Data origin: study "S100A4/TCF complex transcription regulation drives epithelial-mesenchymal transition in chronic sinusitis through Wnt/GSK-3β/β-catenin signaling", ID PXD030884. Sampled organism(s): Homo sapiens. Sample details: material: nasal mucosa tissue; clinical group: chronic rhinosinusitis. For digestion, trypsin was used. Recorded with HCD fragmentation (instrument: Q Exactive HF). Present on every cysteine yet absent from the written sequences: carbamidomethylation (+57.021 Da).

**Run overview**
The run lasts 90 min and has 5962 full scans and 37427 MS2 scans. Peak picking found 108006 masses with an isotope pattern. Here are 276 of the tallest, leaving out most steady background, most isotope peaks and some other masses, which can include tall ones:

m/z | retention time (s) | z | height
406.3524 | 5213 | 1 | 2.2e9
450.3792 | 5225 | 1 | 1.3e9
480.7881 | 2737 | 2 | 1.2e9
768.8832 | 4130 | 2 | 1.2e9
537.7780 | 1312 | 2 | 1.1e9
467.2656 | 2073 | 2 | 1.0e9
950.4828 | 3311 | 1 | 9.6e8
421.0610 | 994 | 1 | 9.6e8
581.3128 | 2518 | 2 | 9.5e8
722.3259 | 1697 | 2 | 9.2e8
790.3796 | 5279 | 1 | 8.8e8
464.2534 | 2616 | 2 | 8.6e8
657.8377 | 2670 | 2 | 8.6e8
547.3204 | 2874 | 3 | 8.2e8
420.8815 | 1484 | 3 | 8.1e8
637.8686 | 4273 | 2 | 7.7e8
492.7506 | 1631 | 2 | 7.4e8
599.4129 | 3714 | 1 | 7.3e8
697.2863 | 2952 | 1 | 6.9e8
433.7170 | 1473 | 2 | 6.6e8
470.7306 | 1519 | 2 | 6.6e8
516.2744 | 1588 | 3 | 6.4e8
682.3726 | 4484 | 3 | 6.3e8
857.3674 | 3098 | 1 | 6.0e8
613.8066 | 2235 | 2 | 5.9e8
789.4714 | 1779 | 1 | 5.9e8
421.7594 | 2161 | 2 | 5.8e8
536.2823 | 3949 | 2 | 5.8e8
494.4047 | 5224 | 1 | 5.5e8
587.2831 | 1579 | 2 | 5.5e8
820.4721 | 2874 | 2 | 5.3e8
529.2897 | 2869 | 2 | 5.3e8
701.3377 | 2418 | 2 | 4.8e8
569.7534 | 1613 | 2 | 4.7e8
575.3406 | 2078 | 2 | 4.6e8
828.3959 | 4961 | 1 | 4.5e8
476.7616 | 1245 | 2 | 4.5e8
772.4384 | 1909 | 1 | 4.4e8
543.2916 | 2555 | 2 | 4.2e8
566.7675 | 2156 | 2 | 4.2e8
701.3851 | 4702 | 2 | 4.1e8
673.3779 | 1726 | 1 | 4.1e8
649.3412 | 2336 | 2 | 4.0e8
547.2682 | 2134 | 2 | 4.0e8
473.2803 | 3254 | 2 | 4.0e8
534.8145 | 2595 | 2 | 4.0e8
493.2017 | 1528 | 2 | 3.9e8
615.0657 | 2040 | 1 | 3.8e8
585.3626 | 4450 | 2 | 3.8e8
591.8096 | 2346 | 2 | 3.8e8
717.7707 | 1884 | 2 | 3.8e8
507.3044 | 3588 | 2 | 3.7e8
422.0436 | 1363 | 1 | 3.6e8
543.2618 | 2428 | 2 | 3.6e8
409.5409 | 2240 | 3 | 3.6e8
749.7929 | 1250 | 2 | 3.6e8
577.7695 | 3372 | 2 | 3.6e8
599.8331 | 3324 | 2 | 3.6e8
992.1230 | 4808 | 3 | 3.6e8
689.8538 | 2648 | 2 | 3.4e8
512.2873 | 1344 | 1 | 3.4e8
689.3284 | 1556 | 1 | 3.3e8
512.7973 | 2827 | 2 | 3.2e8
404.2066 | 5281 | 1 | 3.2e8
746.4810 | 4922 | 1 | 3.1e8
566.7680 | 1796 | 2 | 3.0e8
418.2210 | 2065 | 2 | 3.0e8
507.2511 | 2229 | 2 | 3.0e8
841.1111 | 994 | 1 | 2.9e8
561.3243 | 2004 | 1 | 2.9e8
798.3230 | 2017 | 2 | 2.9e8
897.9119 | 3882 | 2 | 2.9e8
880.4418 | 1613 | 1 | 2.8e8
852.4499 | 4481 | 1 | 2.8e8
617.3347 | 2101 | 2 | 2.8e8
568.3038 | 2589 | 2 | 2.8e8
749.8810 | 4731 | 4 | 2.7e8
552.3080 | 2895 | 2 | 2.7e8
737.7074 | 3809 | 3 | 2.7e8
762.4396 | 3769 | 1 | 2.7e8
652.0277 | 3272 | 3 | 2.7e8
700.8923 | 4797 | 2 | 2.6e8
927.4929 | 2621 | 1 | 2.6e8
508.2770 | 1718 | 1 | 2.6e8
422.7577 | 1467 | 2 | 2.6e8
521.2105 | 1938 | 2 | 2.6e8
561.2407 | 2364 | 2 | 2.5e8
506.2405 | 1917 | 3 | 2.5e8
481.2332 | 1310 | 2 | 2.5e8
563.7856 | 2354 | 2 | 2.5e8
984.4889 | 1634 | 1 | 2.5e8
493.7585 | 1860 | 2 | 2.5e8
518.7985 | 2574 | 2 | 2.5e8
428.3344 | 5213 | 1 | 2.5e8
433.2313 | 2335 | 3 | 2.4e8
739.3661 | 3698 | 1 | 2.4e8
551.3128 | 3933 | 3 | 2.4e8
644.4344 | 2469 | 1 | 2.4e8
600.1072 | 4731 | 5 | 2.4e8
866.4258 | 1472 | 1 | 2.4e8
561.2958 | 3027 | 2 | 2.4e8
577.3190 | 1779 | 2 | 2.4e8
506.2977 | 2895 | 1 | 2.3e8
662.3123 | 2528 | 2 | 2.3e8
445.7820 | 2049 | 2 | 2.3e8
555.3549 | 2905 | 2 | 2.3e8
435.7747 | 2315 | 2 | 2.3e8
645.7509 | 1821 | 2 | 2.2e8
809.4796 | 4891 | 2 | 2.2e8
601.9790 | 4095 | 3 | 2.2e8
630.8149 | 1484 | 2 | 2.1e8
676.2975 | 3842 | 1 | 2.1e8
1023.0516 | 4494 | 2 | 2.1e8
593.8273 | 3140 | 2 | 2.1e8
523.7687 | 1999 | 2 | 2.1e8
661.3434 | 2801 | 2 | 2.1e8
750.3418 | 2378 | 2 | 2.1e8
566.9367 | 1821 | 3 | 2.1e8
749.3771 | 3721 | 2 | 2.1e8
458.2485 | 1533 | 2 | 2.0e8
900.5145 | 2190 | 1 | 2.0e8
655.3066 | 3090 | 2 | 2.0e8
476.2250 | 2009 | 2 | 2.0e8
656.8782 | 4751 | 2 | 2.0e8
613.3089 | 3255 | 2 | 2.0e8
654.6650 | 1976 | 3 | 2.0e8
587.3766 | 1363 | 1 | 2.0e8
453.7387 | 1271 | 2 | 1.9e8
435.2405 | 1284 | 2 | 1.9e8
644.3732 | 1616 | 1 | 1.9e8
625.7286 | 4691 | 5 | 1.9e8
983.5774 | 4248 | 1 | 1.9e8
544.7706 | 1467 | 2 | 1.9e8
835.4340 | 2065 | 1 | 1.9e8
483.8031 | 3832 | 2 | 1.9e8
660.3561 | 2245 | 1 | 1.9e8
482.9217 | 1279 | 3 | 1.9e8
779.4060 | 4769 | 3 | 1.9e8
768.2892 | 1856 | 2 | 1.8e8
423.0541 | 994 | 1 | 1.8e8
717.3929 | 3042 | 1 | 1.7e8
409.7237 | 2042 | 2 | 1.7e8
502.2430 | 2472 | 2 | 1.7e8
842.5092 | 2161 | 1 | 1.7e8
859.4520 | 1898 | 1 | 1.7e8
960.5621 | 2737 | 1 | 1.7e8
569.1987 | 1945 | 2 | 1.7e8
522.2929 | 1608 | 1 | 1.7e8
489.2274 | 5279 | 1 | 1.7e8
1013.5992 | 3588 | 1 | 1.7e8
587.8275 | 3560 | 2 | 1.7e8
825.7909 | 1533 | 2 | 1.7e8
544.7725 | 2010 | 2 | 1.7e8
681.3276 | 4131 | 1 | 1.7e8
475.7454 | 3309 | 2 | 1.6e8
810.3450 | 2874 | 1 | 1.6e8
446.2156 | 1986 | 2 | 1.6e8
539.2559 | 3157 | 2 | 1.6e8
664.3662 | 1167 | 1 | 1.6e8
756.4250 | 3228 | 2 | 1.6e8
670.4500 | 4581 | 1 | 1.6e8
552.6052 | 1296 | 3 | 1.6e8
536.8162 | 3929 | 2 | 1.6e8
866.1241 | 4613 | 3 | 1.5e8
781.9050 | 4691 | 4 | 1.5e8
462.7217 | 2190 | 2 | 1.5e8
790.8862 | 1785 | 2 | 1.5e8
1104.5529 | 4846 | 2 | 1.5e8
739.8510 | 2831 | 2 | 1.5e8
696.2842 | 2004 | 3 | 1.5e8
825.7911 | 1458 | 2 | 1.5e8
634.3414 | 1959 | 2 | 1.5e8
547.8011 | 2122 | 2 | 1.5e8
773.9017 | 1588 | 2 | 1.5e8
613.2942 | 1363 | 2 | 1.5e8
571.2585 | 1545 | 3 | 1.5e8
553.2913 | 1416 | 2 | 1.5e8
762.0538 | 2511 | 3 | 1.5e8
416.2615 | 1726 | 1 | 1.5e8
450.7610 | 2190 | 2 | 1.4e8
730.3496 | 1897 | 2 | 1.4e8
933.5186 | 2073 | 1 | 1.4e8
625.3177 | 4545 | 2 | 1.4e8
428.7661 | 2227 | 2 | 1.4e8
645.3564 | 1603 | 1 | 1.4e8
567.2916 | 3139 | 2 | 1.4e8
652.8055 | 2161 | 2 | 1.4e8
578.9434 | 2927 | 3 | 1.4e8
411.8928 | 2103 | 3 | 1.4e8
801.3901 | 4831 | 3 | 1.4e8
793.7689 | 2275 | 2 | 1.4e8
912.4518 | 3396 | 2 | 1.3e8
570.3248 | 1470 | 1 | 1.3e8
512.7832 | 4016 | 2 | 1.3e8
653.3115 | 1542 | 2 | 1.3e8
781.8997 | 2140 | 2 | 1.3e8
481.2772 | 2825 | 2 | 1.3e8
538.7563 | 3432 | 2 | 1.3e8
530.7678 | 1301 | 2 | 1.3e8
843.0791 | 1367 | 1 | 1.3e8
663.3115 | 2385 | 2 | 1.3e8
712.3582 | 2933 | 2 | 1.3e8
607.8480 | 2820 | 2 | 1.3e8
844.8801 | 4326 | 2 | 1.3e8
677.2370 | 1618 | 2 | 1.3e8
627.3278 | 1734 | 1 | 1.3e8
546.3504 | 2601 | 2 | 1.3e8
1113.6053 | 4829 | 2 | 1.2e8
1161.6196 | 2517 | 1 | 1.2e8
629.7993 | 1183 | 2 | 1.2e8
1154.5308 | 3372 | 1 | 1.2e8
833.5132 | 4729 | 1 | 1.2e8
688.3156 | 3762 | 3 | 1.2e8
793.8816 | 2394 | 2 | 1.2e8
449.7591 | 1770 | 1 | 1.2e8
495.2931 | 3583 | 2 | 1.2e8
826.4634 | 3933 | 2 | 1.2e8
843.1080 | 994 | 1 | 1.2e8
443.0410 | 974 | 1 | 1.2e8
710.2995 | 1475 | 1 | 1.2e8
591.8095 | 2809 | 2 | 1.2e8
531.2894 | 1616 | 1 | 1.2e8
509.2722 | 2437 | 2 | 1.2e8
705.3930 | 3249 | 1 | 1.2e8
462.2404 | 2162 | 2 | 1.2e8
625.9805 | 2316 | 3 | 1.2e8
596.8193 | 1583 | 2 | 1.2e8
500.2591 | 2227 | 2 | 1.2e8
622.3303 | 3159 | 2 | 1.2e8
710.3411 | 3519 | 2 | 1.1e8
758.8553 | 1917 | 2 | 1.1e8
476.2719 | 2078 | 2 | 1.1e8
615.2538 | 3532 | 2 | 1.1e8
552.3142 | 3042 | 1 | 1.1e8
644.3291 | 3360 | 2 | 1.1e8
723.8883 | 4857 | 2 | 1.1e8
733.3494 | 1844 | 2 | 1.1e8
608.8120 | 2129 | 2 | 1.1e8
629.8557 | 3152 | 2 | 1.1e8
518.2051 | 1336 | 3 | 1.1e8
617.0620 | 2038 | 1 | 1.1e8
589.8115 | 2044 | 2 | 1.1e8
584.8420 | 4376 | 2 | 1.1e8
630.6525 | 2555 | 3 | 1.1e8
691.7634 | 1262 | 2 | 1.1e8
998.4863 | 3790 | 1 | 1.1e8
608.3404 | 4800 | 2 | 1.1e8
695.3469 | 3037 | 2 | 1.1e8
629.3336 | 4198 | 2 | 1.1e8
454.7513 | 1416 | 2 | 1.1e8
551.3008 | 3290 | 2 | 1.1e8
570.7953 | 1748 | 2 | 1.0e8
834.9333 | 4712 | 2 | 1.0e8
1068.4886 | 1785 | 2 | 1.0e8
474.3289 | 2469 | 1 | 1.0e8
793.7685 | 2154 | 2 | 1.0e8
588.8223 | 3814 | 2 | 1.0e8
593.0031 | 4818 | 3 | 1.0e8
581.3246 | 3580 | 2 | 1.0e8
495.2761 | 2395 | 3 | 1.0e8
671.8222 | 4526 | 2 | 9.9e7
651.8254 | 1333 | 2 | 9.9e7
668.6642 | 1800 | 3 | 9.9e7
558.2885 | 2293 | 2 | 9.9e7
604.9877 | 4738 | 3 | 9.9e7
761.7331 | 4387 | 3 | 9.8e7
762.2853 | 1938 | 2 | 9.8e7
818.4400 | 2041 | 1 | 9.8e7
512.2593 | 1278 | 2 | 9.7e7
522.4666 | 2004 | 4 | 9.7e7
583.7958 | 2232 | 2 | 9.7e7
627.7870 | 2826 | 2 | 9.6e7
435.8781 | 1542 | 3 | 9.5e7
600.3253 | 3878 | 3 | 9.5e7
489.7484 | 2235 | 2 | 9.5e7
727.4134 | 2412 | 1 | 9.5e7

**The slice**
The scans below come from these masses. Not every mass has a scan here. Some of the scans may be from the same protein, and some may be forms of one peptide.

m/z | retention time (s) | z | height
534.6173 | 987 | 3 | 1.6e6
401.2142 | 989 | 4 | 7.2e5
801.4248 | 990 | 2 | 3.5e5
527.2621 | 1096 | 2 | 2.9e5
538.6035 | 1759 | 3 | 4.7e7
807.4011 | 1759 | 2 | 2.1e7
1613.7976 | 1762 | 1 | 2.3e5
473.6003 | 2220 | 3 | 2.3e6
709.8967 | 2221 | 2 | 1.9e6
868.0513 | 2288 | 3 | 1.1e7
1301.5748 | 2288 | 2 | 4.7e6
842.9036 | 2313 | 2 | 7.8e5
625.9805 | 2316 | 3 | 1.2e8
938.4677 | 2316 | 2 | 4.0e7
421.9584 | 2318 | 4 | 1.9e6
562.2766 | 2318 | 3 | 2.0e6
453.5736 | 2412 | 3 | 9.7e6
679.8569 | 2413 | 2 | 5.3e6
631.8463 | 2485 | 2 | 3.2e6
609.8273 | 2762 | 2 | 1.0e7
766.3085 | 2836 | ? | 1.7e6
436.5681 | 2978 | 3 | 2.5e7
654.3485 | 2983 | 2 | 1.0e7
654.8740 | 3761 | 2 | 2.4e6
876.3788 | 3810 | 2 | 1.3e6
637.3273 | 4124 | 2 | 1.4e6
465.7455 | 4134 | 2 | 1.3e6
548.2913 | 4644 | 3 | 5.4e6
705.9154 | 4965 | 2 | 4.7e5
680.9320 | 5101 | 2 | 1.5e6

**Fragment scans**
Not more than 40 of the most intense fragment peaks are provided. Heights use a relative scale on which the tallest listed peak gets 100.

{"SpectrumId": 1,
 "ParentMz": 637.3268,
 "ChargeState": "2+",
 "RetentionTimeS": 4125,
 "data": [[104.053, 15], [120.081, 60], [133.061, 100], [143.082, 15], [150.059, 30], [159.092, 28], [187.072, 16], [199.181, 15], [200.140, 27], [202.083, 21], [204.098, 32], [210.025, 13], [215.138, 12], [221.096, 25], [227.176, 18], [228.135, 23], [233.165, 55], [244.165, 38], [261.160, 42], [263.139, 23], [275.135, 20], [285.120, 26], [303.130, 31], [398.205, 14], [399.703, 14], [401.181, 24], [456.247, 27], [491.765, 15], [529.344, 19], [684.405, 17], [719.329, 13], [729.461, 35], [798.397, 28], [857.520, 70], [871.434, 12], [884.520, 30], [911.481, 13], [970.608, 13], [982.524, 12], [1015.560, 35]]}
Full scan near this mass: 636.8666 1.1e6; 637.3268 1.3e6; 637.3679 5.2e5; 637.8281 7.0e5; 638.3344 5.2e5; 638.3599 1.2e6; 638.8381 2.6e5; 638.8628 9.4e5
Assignment: TPTQEQLLAAAM
Assignment confidence: very likely, 90%
Next best: -
Protein: Adipocyte enhancer-binding protein 1 (AEBP1, Q8IUX7)
Assignments: M immonium = 104.05 | y(1) = 150.06 | y(2) = 221.10 | b(7) = 798.40 | b(8) = 911.48 | b(9) = 982.52

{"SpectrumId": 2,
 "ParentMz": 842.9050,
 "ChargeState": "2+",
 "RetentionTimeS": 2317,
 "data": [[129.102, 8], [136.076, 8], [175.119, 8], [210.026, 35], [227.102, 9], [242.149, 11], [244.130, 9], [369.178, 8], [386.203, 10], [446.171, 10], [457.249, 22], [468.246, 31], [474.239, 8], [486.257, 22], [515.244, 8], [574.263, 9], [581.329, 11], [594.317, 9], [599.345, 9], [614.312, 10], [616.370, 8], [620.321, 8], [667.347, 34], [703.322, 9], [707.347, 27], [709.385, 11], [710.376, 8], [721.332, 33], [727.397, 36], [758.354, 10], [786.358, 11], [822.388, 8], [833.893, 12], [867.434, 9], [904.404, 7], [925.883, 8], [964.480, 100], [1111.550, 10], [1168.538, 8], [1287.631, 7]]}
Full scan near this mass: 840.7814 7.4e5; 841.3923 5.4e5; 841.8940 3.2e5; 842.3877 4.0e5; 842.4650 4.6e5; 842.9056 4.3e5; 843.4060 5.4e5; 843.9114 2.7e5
Assignment: LGCDKFPHESELPR
Assignment confidence: likely, 80%
Next best: -
Protein: Adipocyte enhancer-binding protein 1 (AEBP1, Q8IUX7), if the peptide is right
Assignments: y(1) = 175.12 | b(4) = 446.17 | y(8)-17^2 = 474.24 | b(5) = 574.26 | y(10)^2 = 620.32 | b(6)-18 = 703.32 | b(6) = 721.33 | y(13)^2 = 786.36 | p-18^2 = 833.89 | y(7) = 867.43 | y(8) = 964.48 | y(9) = 1111.55

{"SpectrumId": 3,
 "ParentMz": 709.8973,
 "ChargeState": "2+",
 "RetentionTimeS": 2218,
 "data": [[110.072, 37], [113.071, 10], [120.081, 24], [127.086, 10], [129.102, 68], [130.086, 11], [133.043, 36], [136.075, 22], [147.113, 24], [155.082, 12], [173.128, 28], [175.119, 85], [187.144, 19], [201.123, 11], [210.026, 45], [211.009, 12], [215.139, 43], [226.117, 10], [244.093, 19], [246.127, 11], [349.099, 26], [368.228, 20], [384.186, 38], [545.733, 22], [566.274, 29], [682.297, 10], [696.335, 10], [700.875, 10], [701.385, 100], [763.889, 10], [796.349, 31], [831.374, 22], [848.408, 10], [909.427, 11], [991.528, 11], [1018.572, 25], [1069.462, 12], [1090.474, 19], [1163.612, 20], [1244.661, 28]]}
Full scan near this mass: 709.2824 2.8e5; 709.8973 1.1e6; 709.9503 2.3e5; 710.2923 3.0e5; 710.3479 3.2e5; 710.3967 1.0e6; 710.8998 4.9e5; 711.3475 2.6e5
Assignment: RVPNNNLPIPER
Assignment confidence: toss-up, 50%
Next best: -
Protein: Adipocyte enhancer-binding protein 1 (AEBP1, Q8IUX7), if the peptide is right
Assignments: y(1) = 175.12 | y(3)-17 = 384.19 | p-17^2 = 701.39 | b(9) = 1018.57 | y(10) = 1163.61 | b(11) = 1244.66

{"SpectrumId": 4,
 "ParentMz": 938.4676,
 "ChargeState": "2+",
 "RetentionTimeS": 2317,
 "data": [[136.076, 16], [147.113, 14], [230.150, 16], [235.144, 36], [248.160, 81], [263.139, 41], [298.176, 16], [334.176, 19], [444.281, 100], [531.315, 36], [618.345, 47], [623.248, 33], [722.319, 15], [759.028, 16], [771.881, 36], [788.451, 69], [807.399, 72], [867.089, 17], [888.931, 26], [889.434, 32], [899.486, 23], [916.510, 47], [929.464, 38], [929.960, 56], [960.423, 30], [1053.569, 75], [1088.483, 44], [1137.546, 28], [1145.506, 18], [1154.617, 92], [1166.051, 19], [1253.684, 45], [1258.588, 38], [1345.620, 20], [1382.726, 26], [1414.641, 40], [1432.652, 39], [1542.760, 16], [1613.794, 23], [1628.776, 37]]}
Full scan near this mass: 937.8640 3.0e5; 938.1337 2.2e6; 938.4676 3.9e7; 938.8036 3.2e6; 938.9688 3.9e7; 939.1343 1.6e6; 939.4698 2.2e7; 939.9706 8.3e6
Assignment: VYACEVTHQGLSSPVTK
Assignment confidence: near certain, 99%
Next best: -
Protein: Immunoglobulin kappa light chain (P0DOX7) (or a close relative)
Assignments: Y immonium = 136.08 | y(1) = 147.11 | y(2)-18 = 230.15 | a(2) = 235.14 | y(2) = 248.16 | b(2) = 263.14 | internal PVT = 298.18 | b(3) = 334.18 | y(4) = 444.28 | y(5) = 531.32 | y(6) = 618.35 | b(5) = 623.25 | b(6) = 722.32 | y(14)^2 = 771.88 | y(8) = 788.45 | y(15)^2 = 807.40 | y(16)^2 = 888.93 | y(16)^2 13C = 889.43 | y(9)-17 = 899.49 | y(9) = 916.51 | p-18^2 = 929.46 | p-17^2 = 929.96 | b(8) = 960.42 | y(10) = 1053.57 | b(9) = 1088.48 | b(10) = 1145.51 | y(11) = 1154.62 | y(12) = 1253.68 | b(11) = 1258.59 | b(12) = 1345.62 | y(13) = 1382.73 | b(13)-18 = 1414.64 | b(13) = 1432.65 | y(14) = 1542.76 | y(15) = 1613.79 | b(15) = 1628.78

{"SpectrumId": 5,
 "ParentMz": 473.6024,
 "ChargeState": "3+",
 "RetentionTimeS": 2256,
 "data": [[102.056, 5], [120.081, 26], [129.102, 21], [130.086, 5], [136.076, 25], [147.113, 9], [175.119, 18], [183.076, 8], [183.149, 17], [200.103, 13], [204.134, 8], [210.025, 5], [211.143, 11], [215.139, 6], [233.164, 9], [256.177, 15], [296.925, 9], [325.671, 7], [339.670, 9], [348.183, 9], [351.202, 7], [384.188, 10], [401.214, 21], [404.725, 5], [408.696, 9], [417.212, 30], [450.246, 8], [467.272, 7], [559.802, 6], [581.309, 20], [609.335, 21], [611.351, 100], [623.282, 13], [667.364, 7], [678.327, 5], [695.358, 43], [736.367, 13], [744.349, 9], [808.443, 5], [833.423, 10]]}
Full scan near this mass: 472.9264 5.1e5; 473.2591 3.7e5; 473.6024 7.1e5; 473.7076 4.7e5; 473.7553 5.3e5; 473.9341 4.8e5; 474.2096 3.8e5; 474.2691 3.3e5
Assignment: RVPNNNLPIPER
Assignment confidence: near certain, 99%
Next best: -
Protein: Adipocyte enhancer-binding protein 1 (AEBP1, Q8IUX7)
Assignments: E immonium = 102.06 | b(2)-17^2 = 120.08 | y(1) = 175.12 | internal LP-28 = 183.15 | internal LP = 211.14 | b(2) = 256.18 | b(6)-17^2 = 339.67 | b(6)^2 = 348.18 | y(3)-17 = 384.19 | y(3) = 401.21 | b(7)^2 = 404.73 | b(4)-17 = 450.25 | b(4) = 467.27 | y(5) = 611.35 | a(6) = 667.36 | b(6)-17 = 678.33 | b(6) = 695.36 | b(7) = 808.44

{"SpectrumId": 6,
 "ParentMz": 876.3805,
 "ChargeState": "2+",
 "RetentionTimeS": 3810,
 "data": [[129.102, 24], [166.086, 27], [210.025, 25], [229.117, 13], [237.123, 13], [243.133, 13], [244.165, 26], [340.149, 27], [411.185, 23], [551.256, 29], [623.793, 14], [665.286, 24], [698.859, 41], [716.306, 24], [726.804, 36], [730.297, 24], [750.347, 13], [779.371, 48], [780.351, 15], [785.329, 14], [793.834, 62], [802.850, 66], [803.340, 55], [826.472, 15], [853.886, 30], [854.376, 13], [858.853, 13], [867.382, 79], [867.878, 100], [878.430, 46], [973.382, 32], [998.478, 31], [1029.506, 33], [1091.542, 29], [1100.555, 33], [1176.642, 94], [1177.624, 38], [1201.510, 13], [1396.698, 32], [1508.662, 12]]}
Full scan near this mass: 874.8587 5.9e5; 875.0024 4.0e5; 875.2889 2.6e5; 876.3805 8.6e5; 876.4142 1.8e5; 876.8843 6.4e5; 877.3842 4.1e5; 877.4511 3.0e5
Assignment: CYMYQARDLAAM[+15.9949]DK
Assignment confidence: toss-up, 55%
Next best: -
Protein: Dysferlin (DYSF, O75923), if the peptide is right
Assignments: y(1)-18 = 129.10 | y(5) = 551.26 | y(7) = 779.37 | b(13)^2 = 803.34 | p-18^2 = 867.38 | p-17^2 = 867.88 | b(9) = 1201.51

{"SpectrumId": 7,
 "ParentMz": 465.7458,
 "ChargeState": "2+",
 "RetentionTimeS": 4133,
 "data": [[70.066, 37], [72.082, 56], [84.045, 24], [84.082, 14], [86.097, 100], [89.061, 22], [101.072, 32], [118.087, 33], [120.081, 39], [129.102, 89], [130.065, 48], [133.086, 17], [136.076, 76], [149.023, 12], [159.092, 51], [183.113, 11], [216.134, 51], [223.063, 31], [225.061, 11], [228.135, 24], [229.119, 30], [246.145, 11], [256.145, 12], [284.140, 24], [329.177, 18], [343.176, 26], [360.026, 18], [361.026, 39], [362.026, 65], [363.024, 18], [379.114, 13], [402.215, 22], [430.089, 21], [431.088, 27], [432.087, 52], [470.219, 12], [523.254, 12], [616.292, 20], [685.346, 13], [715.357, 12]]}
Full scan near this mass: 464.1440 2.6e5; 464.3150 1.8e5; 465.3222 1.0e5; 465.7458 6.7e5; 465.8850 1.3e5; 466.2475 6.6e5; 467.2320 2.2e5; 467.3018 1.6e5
Assignment: SKWPWQV
Assignment confidence: very likely, 90%
Next best: -
Protein: Tryptase beta-2 (TPSB2, P20231) (or a close relative)
Assignments: P immonium = 70.07 | V immonium = 72.08 | Q-17 immonium = 84.05 | K-17 immonium = 84.08 | Q immonium = 101.07 | y(1) = 118.09 | W immonium = 159.09 | b(2) = 216.13 | y(2)-18 = 228.14 | y(2)-17 = 229.12 | y(2) = 246.15 | b(5)^2 = 343.18 | b(3) = 402.22 | internal WPW = 470.22 | b(5) = 685.35 | y(5) = 715.36

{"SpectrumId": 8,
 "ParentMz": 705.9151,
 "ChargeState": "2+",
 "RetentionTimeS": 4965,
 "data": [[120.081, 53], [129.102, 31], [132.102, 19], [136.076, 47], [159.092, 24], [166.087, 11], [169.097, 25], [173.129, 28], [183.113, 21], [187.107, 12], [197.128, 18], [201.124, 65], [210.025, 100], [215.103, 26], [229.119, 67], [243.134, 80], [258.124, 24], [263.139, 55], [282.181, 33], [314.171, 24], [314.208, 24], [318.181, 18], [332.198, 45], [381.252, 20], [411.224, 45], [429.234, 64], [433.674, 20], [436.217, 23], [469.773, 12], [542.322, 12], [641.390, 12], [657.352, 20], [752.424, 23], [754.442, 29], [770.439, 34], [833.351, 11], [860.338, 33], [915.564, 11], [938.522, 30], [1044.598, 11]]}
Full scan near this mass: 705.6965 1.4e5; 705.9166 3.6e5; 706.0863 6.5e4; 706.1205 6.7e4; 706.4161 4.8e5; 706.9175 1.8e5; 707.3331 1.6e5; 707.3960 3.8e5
Assignment: QLSQSLLPAIVEL
Assignment confidence: likely, 65%
Next best: -
Protein: Serine/threonine-protein phosphatase 2A 65 kDa regulatory subunit A alpha isoform (PPP2R1A, P30153) (or a close relative), if the peptide is right
Assignments: y(1) = 132.10 | y(2)-18 = 243.13 | y(6) = 641.39 | b(6) = 657.35 | b(7)-18 = 752.42 | b(7) = 770.44 | b(9) = 938.52

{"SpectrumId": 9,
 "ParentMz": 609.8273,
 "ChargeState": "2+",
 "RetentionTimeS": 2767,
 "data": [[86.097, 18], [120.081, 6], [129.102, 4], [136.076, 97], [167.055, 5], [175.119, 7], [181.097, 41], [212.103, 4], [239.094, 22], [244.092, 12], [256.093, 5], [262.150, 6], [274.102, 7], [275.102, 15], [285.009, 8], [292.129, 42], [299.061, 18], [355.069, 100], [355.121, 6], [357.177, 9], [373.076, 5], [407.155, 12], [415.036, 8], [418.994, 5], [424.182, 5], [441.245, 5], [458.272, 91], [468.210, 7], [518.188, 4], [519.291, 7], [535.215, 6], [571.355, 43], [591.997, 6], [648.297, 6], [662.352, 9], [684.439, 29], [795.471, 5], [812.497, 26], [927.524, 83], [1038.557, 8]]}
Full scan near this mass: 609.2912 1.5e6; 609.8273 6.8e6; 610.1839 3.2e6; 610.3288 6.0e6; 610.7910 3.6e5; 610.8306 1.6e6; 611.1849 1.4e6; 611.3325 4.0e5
Assignment: YQDQLLPVSR
Assignment confidence: near certain, 99%
Next best: -
Protein: Tryptase beta-2 (TPSB2, P20231) (or a close relative)
Assignments: L/I immonium = 86.10 | Y immonium = 136.08 | y(1) = 175.12 | internal QD = 244.09 | y(2) = 262.15 | b(2)-17 = 275.10 | b(2) = 292.13 | internal DQL = 357.18 | b(3) = 407.16 | y(4)-17 = 441.25 | y(4) = 458.27 | b(4)-17 = 518.19 | y(9)-18^2 = 519.29 | b(4) = 535.22 | y(5) = 571.36 | b(5) = 648.30 | y(6) = 684.44 | y(7)-17 = 795.47 | y(7) = 812.50 | y(8) = 927.52 | y(9)-17 = 1038.56

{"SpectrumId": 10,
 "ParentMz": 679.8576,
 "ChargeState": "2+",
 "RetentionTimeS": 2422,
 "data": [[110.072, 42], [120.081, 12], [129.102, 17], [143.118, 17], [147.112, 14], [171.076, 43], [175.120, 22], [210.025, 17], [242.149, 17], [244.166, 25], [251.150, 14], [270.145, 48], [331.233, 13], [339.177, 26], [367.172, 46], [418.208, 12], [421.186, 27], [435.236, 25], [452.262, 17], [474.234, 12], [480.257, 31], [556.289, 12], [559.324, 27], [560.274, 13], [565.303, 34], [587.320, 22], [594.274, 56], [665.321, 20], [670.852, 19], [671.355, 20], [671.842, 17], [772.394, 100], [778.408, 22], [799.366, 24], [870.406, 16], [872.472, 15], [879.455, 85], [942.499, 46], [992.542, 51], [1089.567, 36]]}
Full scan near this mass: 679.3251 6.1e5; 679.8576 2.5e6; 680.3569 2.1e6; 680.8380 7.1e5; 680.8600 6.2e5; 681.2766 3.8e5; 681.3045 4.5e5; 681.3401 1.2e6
Assignment: ASAHLTLTEPYR
Assignment confidence: near certain, 99%
Next best: -
Protein: Adipocyte enhancer-binding protein 1 (AEBP1, Q8IUX7)
Assignments: H immonium = 110.07 | y(1) = 175.12 | a(4) = 339.18 | b(4) = 367.17 | y(3)-17 = 418.21 | y(3) = 435.24 | a(5) = 452.26 | b(5) = 480.26 | y(9)^2 = 565.30 | y(5) = 665.32 | p-18^2 = 670.85 | p-18^2 13C = 671.36 | y(6) = 778.41 | y(7) = 879.46 | y(8) = 992.54

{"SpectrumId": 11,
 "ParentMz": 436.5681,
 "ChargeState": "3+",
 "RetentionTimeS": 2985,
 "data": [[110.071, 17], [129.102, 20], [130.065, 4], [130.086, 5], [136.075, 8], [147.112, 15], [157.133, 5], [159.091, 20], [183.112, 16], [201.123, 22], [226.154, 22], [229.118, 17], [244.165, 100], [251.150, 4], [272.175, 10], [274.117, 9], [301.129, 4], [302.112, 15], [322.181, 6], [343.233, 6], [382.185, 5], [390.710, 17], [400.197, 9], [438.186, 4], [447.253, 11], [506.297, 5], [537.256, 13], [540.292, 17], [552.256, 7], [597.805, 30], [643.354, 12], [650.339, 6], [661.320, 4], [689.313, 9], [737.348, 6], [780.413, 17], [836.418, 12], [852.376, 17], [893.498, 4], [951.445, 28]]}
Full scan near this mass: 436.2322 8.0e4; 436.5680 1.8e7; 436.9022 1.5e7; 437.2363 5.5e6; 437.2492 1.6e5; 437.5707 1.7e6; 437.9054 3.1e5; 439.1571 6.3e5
Assignment: LDWIHHYVPK
Assignment confidence: near certain, 99%
Next best: -
Protein: Tryptase beta-2 (TPSB2, P20231) (or a close relative)
Assignments: H immonium = 110.07 | y(1)-18 = 129.10 | y(1)-17 = 130.09 | Y immonium = 136.08 | y(1) = 147.11 | W immonium = 159.09 | a(2) = 201.12 | y(2)-18 = 226.15 | b(2) = 229.12 | y(2) = 244.17 | internal IH = 251.15 | internal DW-28 = 274.12 | internal HY = 301.13 | internal DW = 302.11 | y(5)^2 = 322.18 | y(3) = 343.23 | y(6)^2 = 390.71 | internal HYV = 400.20 | internal HHY = 438.19 | y(7)^2 = 447.25 | y(4) = 506.30 | internal HHYV = 537.26 | y(8)^2 = 540.29 | internal DWIH = 552.26 | y(9)^2 = 597.81 | y(5) = 643.35 | y(6) = 780.41 | y(7) = 893.50

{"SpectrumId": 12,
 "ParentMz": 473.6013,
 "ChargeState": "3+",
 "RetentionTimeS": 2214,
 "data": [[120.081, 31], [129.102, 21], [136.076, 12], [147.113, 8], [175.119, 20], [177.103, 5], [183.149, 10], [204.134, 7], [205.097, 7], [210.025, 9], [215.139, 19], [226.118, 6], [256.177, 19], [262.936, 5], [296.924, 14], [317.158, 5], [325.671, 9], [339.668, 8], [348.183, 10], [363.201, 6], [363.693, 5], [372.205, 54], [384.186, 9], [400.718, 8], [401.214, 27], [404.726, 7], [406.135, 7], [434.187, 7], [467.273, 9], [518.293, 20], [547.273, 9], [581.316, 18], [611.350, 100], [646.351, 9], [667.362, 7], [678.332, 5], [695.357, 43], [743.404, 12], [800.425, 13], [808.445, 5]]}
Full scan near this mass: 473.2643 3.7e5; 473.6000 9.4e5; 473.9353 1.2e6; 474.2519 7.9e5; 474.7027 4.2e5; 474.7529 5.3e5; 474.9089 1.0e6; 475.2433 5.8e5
The same precursor as scan 5. Shared peaks include scan 5's b(4), b(6), b(6)^2, b(7), b(7)^2, y(1), y(3) and y(5).
Assignment: RVPNNNLPIPER
Assignment confidence: near certain, 99%
Next best: -
Protein: Adipocyte enhancer-binding protein 1 (AEBP1, Q8IUX7)
Assignments: b(2)-17^2 = 120.08 | y(1) = 175.12 | b(2) = 256.18 | b(6)-17^2 = 339.67 | b(6)^2 = 348.18 | y(3)-17 = 384.19 | y(3) = 401.21 | b(7)^2 = 404.73 | b(4) = 467.27 | b(5) = 581.32 | y(5) = 611.35 | a(6) = 667.36 | b(6)-17 = 678.33 | b(6) = 695.36 | b(7) = 808.45

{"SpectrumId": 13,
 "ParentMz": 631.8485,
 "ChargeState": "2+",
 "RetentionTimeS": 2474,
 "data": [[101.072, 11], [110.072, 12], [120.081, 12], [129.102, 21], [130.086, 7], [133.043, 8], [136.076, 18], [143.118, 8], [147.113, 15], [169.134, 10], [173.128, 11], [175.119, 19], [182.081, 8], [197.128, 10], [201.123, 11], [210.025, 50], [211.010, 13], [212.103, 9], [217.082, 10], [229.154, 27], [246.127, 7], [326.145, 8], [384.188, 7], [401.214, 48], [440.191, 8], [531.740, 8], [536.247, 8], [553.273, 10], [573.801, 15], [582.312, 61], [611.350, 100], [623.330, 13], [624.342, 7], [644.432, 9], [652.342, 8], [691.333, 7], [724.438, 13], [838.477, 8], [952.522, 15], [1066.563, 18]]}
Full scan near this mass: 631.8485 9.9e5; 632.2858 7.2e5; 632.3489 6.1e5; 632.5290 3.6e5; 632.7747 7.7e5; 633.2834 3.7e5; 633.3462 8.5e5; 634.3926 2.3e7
Compared with scan 12, this peptide measures about 156.10 Da lighter. Recurring here: that scan's y(1), y(3) and y(5). Moved by the same mass: scan 12's b(7) to 652.34 (b(6) here).
Assignment: VPNNNLPIPER
Assignment confidence: near certain, 99%
Next best: -
Protein: Adipocyte enhancer-binding protein 1 (AEBP1, Q8IUX7)
Assignments: a(2) = 169.13 | y(1) = 175.12 | b(2) = 197.13 | internal PN = 212.10 | internal PNN = 326.15 | y(3)-17 = 384.19 | y(3) = 401.21 | internal PNNN = 440.19 | internal PNNNL = 553.27 | y(10)-17^2 = 573.80 | y(10)^2 = 582.31 | y(5) = 611.35 | p-17^2 = 623.33 | a(6) = 624.34 | b(6) = 652.34 | y(6) = 724.44 | y(7) = 838.48 | y(8) = 952.52 | y(9) = 1066.56

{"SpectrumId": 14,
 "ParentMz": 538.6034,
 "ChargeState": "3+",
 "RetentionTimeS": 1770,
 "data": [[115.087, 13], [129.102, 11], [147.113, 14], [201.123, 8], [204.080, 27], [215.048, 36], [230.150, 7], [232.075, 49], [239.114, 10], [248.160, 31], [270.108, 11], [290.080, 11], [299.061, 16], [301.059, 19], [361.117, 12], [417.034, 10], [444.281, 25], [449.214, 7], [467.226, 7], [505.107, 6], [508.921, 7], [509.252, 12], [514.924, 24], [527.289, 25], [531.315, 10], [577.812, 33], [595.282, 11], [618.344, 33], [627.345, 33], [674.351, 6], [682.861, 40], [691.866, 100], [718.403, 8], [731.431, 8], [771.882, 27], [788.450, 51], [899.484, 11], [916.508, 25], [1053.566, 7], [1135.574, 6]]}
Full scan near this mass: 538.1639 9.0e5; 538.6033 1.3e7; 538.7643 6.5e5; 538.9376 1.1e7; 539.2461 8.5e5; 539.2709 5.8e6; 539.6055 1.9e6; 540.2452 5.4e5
Compared with scan 4, this peptide measures about 262.13 Da lighter. Shared peaks include that scan's y(2), y(4), y(5), y(6), y(8), y(9), y(10) and y(14)^2. Moved by the same mass: that scan's b(5) to 361.12 (b(3) here).
Assignment: ACEVTHQGLSSPVTK
Assignment confidence: near certain, 99%
Next best: -
Protein: Immunoglobulin kappa light chain (P0DOX7) (or a close relative)
Assignments: y(1)-18 = 129.10 | y(1) = 147.11 | internal VT = 201.12 | a(2) = 204.08 | y(2)-18 = 230.15 | b(2) = 232.08 | internal TH = 239.11 | y(2) = 248.16 | internal CE = 290.08 | b(3) = 361.12 | y(4) = 444.28 | internal EVTH = 467.23 | y(14)^3 = 514.92 | y(10)^2 = 527.29 | y(5) = 531.32 | y(11)^2 = 577.81 | y(6) = 618.34 | y(12)^2 = 627.35 | y(13)-18^2 = 682.86 | y(13)^2 = 691.87 | y(7) = 731.43 | y(14)^2 = 771.88 | y(8) = 788.45 | y(9)-17 = 899.48 | y(9) = 916.51 | y(10) = 1053.57

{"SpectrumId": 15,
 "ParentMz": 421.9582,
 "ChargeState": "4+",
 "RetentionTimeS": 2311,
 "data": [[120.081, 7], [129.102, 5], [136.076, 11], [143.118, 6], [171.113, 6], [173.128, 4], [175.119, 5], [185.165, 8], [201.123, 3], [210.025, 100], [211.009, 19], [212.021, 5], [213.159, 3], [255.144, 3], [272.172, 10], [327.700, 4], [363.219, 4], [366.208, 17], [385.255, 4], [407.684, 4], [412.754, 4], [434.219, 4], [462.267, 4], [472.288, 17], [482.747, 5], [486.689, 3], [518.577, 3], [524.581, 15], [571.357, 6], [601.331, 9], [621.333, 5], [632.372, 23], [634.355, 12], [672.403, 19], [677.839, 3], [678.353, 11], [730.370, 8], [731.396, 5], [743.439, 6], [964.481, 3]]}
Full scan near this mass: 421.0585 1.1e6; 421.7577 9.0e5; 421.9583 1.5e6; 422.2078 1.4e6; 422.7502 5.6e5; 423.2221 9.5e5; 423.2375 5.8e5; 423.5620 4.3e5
Assignment: LGCDKFPHESELPR
Assignment confidence: near certain, 98%
Next best: -
Protein: Adipocyte enhancer-binding protein 1 (AEBP1, Q8IUX7)
Assignments: F immonium = 120.08 | a(2) = 143.12 | b(2) = 171.11 | y(1) = 175.12 | y(2)-17 = 255.14 | y(2) = 272.17 | y(3) = 385.26 | y(7)^2 = 434.22 | y(8)^2 = 482.75 | y(13)^3 = 524.58 | y(5) = 601.33 | y(11)^2 = 677.84 | y(6) = 730.37 | y(8) = 964.48

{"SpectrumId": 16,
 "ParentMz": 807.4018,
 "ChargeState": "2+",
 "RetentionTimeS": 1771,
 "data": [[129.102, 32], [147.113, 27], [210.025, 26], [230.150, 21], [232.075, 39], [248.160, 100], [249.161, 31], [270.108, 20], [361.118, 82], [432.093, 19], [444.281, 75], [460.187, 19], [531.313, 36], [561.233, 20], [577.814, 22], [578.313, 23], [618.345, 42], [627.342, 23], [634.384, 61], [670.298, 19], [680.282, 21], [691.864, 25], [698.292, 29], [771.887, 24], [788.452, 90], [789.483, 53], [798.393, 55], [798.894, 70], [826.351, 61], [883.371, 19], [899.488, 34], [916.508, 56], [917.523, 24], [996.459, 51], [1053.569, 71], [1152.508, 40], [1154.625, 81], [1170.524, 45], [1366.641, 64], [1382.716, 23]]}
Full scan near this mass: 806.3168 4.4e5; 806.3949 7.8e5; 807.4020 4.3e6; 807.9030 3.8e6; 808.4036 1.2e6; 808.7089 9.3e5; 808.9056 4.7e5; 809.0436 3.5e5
The same neutral mass as scan 14, in a different charge state and at about the same time. Recurring here: that scan's y(6), y(8), y(9), y(10), y(11)^2, y(12)^2, y(13)^2 and y(14)^2.
Assignment: ACEVTHQGLSSPVTK
Assignment confidence: near certain, 99%
Next best: -
Protein: Immunoglobulin kappa light chain (P0DOX7) (or a close relative)
Assignments: y(1)-18 = 129.10 | y(1) = 147.11 | y(2)-18 = 230.15 | b(2) = 232.08 | y(2) = 248.16 | b(3) = 361.12 | y(4) = 444.28 | b(4) = 460.19 | y(5) = 531.31 | b(5) = 561.23 | y(11)^2 = 577.81 | y(11)^2 13C = 578.31 | y(6) = 618.35 | y(12)^2 = 627.34 | a(6) = 670.30 | b(6)-18 = 680.28 | y(13)^2 = 691.86 | b(6) = 698.29 | y(14)^2 = 771.89 | y(8) = 788.45 | p-18^2 = 798.39 | p-17^2 = 798.89 | b(7) = 826.35 | b(8) = 883.37 | y(9)-17 = 899.49 | y(9) = 916.51 | b(9) = 996.46 | y(10) = 1053.57 | b(11)-18 = 1152.51 | y(11) = 1154.63 | b(11) = 1170.52 | b(13) = 1366.64 | y(13) = 1382.72

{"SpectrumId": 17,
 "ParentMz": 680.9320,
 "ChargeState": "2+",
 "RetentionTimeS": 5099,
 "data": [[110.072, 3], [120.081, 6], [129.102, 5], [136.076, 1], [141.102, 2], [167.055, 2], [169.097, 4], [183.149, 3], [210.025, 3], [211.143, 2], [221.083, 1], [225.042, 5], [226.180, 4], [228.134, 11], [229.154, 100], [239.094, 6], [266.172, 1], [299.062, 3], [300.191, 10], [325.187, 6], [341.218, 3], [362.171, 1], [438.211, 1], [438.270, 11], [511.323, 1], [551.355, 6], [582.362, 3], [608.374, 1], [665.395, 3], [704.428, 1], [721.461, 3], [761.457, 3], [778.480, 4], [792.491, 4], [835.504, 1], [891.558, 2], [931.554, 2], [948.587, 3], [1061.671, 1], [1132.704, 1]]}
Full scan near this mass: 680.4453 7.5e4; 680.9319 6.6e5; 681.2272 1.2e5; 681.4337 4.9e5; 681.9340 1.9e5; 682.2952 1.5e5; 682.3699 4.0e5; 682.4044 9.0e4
Assignment: LNLPINIIGLAPL
Assignment confidence: near certain, 99%
Next best: -
Protein: Cytosol aminopeptidase (LAP3, P28838)
Assignments: internal AP-28 = 141.10 | internal AP = 169.10 | y(2)-18 = 211.14 | b(2) = 228.13 | y(2) = 229.15 | y(3) = 300.19 | internal NLP = 325.19 | b(3) = 341.22 | b(4) = 438.27 | b(5) = 551.36 | internal PINIIG = 608.37 | b(6) = 665.40 | b(7)-17 = 761.46 | b(7) = 778.48 | b(8) = 891.56 | b(9)-17 = 931.55 | b(9) = 948.59 | b(10) = 1061.67 | b(11) = 1132.70

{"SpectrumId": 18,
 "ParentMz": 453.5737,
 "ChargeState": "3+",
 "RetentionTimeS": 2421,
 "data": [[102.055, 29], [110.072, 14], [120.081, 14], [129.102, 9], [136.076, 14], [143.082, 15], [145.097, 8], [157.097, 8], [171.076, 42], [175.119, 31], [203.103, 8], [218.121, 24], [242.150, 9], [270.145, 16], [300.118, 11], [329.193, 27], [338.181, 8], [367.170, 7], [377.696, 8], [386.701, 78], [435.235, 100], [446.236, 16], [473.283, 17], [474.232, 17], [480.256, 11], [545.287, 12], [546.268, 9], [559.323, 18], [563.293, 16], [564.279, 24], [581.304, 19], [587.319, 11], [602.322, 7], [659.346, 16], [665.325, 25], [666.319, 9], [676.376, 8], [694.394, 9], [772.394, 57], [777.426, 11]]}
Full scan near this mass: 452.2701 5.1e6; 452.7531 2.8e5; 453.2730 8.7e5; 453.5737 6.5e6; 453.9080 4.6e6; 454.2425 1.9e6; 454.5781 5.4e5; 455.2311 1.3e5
Same neutral mass as scan 10, at another charge and at about the same time. Recurring here: that scan's b(4), b(5), y(1), y(3) and y(5).
Assignment: ASAHLTLTEPYR
Assignment confidence: near certain, 99%
Next best: -
Protein: Adipocyte enhancer-binding protein 1 (AEBP1, Q8IUX7)
Assignments: E immonium = 102.06 | H immonium = 110.07 | Y immonium = 136.08 | y(1) = 175.12 | y(3)^2 = 218.12 | y(2) = 338.18 | b(4) = 367.17 | y(3) = 435.24 | b(5) = 480.26 | y(4)-18 = 546.27 | b(6)-18 = 563.29 | y(4) = 564.28 | b(6) = 581.30 | y(5) = 665.33 | b(7)-18 = 676.38 | b(7) = 694.39 | b(8)-18 = 777.43

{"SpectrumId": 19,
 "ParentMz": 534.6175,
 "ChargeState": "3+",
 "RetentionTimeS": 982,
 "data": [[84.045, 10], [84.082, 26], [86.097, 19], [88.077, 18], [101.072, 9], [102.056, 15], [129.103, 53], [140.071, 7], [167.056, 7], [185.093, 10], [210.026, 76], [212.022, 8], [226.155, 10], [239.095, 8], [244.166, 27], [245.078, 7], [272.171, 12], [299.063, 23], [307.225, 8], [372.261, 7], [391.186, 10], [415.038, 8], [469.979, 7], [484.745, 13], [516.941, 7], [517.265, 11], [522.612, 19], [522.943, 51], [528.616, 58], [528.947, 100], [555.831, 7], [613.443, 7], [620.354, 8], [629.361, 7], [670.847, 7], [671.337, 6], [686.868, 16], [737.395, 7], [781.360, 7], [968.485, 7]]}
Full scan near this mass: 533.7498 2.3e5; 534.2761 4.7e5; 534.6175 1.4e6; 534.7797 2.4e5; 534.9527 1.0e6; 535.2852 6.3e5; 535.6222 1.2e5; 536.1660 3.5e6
Assignment: QTDEEKEELKKPK
Assignment confidence: near certain, 99%
Next best: -
Protein: Adipocyte enhancer-binding protein 1 (AEBP1, Q8IUX7)
Assignments: E-18 immonium = 84.05 | K-17 immonium = 84.08 | L/I immonium = 86.10 | a(1) = 101.07 | E immonium = 102.06 | y(1)-18 = 129.10 | y(2)-18 = 226.16 | y(2) = 244.17 | internal DE = 245.08 | y(5)^2 = 307.23 | y(3) = 372.26 | p-18^3 = 528.62 | p-17^3 = 528.95 | y(9)-18^2 = 555.83 | y(5) = 613.44 | y(10)-18^2 = 620.35 | y(10)^2 = 629.36 | b(11)-18^2 = 670.85 | b(11)-17^2 = 671.34 | y(11)^2 = 686.87 | y(12)^2 = 737.40

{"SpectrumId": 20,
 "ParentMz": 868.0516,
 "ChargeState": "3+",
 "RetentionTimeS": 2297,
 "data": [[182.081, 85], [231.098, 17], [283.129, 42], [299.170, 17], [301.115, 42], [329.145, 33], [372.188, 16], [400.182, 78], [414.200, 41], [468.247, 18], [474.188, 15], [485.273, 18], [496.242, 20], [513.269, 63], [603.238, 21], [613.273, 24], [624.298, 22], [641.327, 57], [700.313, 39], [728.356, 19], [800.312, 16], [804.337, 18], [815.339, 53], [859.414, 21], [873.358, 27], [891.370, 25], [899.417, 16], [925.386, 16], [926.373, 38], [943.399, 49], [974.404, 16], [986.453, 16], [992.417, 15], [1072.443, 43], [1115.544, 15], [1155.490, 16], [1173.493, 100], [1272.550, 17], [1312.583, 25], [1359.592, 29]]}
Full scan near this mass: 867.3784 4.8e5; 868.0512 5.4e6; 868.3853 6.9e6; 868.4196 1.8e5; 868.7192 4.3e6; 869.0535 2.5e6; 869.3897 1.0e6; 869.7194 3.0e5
Assignment: VDNALQSGNSQESVTEQDSKDSTY
Assignment confidence: near certain, 99%
Next best: -
Protein: Immunoglobulin kappa light chain (P0DOX7) (or a close relative)
Assignments: y(1) = 182.08 | internal TE = 231.10 | y(2) = 283.13 | internal NAL = 299.17 | internal DNA = 301.12 | b(3) = 329.15 | a(4) = 372.19 | b(4) = 400.18 | internal DNAL = 414.20 | a(5) = 485.27 | b(5)-17 = 496.24 | b(5) = 513.27 | b(6)-17 = 624.30 | b(6) = 641.33 | y(6) = 700.31 | b(7) = 728.36 | y(7) = 815.34 | b(9) = 899.42 | y(8)-18 = 925.39 | y(8)-17 = 926.37 | y(8) = 943.40 | b(10) = 986.45 | y(9) = 1072.44 | y(10)-18 = 1155.49 | y(10) = 1173.49 | y(11) = 1272.55 | b(13)-18 = 1312.58 | y(12) = 1359.59

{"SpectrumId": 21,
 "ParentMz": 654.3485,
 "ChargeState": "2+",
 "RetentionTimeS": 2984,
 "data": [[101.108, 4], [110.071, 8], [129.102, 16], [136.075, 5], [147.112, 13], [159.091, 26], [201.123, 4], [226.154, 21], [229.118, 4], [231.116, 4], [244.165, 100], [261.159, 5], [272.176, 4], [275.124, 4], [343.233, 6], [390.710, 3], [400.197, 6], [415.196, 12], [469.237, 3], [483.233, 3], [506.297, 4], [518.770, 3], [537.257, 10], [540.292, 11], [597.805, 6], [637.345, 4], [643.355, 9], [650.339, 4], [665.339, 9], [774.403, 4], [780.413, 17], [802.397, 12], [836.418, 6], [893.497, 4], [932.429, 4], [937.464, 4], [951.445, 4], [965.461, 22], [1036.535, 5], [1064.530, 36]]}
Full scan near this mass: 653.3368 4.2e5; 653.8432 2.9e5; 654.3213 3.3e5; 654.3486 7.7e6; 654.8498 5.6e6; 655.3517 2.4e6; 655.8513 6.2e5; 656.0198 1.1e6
The same neutral mass as scan 11, at another charge and at about the same time. The peaks in common include that scan's y(3), y(4), y(5), y(6), y(6)^2, y(7), y(8)^2 and y(9)^2.
Assignment: LDWIHHYVPK
Assignment confidence: near certain, 99%
Next best: -
Protein: Tryptase beta-2 (TPSB2, P20231) (or a close relative)
Assignments: K immonium = 101.11 | H immonium = 110.07 | y(1)-18 = 129.10 | Y immonium = 136.08 | y(1) = 147.11 | W immonium = 159.09 | a(2) = 201.12 | y(2)-18 = 226.15 | b(2) = 229.12 | y(2) = 244.17 | internal HH = 275.12 | y(3) = 343.23 | y(6)^2 = 390.71 | internal HYV = 400.20 | b(3) = 415.20 | b(7)^2 = 483.23 | y(4) = 506.30 | internal HHYV = 537.26 | y(8)^2 = 540.29 | y(9)^2 = 597.81 | a(5) = 637.35 | y(5) = 643.36 | b(5) = 665.34 | a(6) = 774.40 | y(6) = 780.41 | b(6) = 802.40 | y(7) = 893.50 | a(7) = 937.46 | b(7) = 965.46 | a(8) = 1036.54 | b(8) = 1064.53

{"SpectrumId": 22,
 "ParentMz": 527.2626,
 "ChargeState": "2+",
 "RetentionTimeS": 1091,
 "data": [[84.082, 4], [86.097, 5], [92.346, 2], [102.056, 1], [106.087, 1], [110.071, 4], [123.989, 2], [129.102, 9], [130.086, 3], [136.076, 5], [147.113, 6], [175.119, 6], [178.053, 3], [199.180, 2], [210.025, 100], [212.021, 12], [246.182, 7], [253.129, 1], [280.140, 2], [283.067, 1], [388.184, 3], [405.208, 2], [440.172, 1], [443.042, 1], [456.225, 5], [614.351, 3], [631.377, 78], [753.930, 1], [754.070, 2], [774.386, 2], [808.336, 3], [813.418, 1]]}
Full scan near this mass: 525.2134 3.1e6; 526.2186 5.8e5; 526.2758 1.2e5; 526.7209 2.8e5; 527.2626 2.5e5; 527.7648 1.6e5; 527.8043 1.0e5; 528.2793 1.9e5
Assignment: AAHCVGPDVK
Assignment confidence: very likely, 85%
Next best: -
Protein: Tryptase beta-2 (TPSB2, P20231) (or a close relative)
Assignments: K-17 immonium = 84.08 | H immonium = 110.07 | y(1)-18 = 129.10 | y(1)-17 = 130.09 | y(1) = 147.11 | y(2) = 246.18 | b(3) = 280.14 | b(4) = 440.17 | y(8)^2 = 456.23 | y(6) = 614.35 | y(7) = 774.39 | b(8) = 808.34

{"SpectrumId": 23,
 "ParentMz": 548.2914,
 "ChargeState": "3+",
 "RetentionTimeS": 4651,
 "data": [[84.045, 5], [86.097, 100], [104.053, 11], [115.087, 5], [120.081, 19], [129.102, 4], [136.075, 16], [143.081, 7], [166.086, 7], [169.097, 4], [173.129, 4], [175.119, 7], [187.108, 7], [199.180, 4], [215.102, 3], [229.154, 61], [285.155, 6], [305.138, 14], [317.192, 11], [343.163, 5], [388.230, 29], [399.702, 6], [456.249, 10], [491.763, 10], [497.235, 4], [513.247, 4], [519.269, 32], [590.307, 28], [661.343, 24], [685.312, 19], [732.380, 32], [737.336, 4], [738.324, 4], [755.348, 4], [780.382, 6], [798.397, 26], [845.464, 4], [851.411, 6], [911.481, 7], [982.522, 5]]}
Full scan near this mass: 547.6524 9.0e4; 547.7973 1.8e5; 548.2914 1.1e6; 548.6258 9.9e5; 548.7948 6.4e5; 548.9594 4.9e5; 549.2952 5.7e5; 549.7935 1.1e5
Against scan 1, the neutral mass is about 369.21 Da heavier. Shared peaks include that scan's b(7), b(8) and b(9). Shifted by that mass: that scan's y(1) to 519.27 (y(5) here), y(2) to 590.31 (y(6) here).
Assignment: TPTQEQLLAAAMAAAR
Assignment confidence: near certain, 99%
Next best: -
Protein: Adipocyte enhancer-binding protein 1 (AEBP1, Q8IUX7)
Assignments: E-18 immonium = 84.05 | L/I immonium = 86.10 | M immonium = 104.05 | internal AA-28 = 115.09 | internal AA = 143.08 | y(1) = 175.12 | y(3) = 317.19 | y(4) = 388.23 | y(5) = 519.27 | y(6) = 590.31 | y(7) = 661.34 | b(6) = 685.31 | y(8) = 732.38 | b(7)-18 = 780.38 | b(7) = 798.40 | y(9) = 845.46 | b(8) = 911.48 | b(9) = 982.52

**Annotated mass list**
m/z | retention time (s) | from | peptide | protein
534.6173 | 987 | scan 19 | QTDEEKEELKKPK | AEBP1
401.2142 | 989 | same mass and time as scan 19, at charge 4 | QTDEEKEELKKPK | AEBP1
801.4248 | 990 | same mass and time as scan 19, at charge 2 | QTDEEKEELKKPK | AEBP1
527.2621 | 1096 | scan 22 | AAHCVGPDVK | TPSB2 (or a close relative)
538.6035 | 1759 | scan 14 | ACEVTHQGLSSPVTK | Immunoglobulin kappa light chain (P0DOX7) (or a close relative)
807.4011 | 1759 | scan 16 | ACEVTHQGLSSPVTK | Immunoglobulin kappa light chain (P0DOX7) (or a close relative)
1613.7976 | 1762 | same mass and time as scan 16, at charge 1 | ACEVTHQGLSSPVTK | Immunoglobulin kappa light chain (P0DOX7) (or a close relative)
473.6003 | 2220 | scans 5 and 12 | RVPNNNLPIPER | AEBP1
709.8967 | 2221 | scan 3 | RVPNNNLPIPER (uncertain) | AEBP1, if the peptide is right
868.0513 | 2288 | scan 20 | VDNALQSGNSQESVTEQDSKDSTY | Immunoglobulin kappa light chain (P0DOX7) (or a close relative)
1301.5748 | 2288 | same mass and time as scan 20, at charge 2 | VDNALQSGNSQESVTEQDSKDSTY | Immunoglobulin kappa light chain (P0DOX7) (or a close relative)
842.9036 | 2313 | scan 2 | LGCDKFPHESELPR (uncertain) | AEBP1, if the peptide is right
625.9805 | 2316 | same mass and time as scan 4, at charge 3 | VYACEVTHQGLSSPVTK | Immunoglobulin kappa light chain (P0DOX7) (or a close relative)
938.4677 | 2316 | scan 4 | VYACEVTHQGLSSPVTK | Immunoglobulin kappa light chain (P0DOX7) (or a close relative)
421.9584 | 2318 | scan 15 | LGCDKFPHESELPR | AEBP1
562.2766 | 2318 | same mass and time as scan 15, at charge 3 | LGCDKFPHESELPR | AEBP1
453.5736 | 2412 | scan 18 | ASAHLTLTEPYR | AEBP1
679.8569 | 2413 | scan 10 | ASAHLTLTEPYR | AEBP1
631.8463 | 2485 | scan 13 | VPNNNLPIPER | AEBP1
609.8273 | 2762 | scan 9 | YQDQLLPVSR | TPSB2 (or a close relative)
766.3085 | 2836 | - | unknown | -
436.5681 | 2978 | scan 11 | LDWIHHYVPK | TPSB2 (or a close relative)
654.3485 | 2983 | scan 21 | LDWIHHYVPK | TPSB2 (or a close relative)
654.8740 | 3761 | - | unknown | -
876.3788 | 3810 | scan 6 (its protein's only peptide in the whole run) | CYMYQARDLAAM[+15.9949]DK (uncertain) | DYSF, if the peptide is right (rests on one peptide)
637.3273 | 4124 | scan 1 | TPTQEQLLAAAM | AEBP1
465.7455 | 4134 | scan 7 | SKWPWQV | TPSB2 (or a close relative)
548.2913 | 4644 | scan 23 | TPTQEQLLAAAMAAAR | AEBP1
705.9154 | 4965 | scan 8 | QLSQSLLPAIVEL (uncertain) | PPP2R1A (or a close relative), if the peptide is right
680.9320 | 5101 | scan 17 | LNLPINIIGLAPL | LAP3

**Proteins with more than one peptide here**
- Scans 1, 5, 10, 12, 13, 15, 18, 19 and 23: 7 peptides of Adipocyte enhancer-binding protein 1 (AEBP1, Q8IUX7). These scans cover residues 331-343, 721-732, 778-793, 820-831 and 875-888 of its 1158 residues. Scans 2 and 3 may belong here too.
- Scans 4, 14, 16 and 20: 3 peptides of Immunoglobulin kappa light chain (P0DOX7). These scans cover residues 150-173 and 191-207 of its 214 residues. Each could also come from a close relative.
- Scans 7, 9, 11, 21 and 22: 4 peptides of Tryptase beta-2 (TPSB2, P20231). These scans cover residues 40-46, 72-81, 97-106 and 264-273 of its 275 residues. Each could also come from a close relative.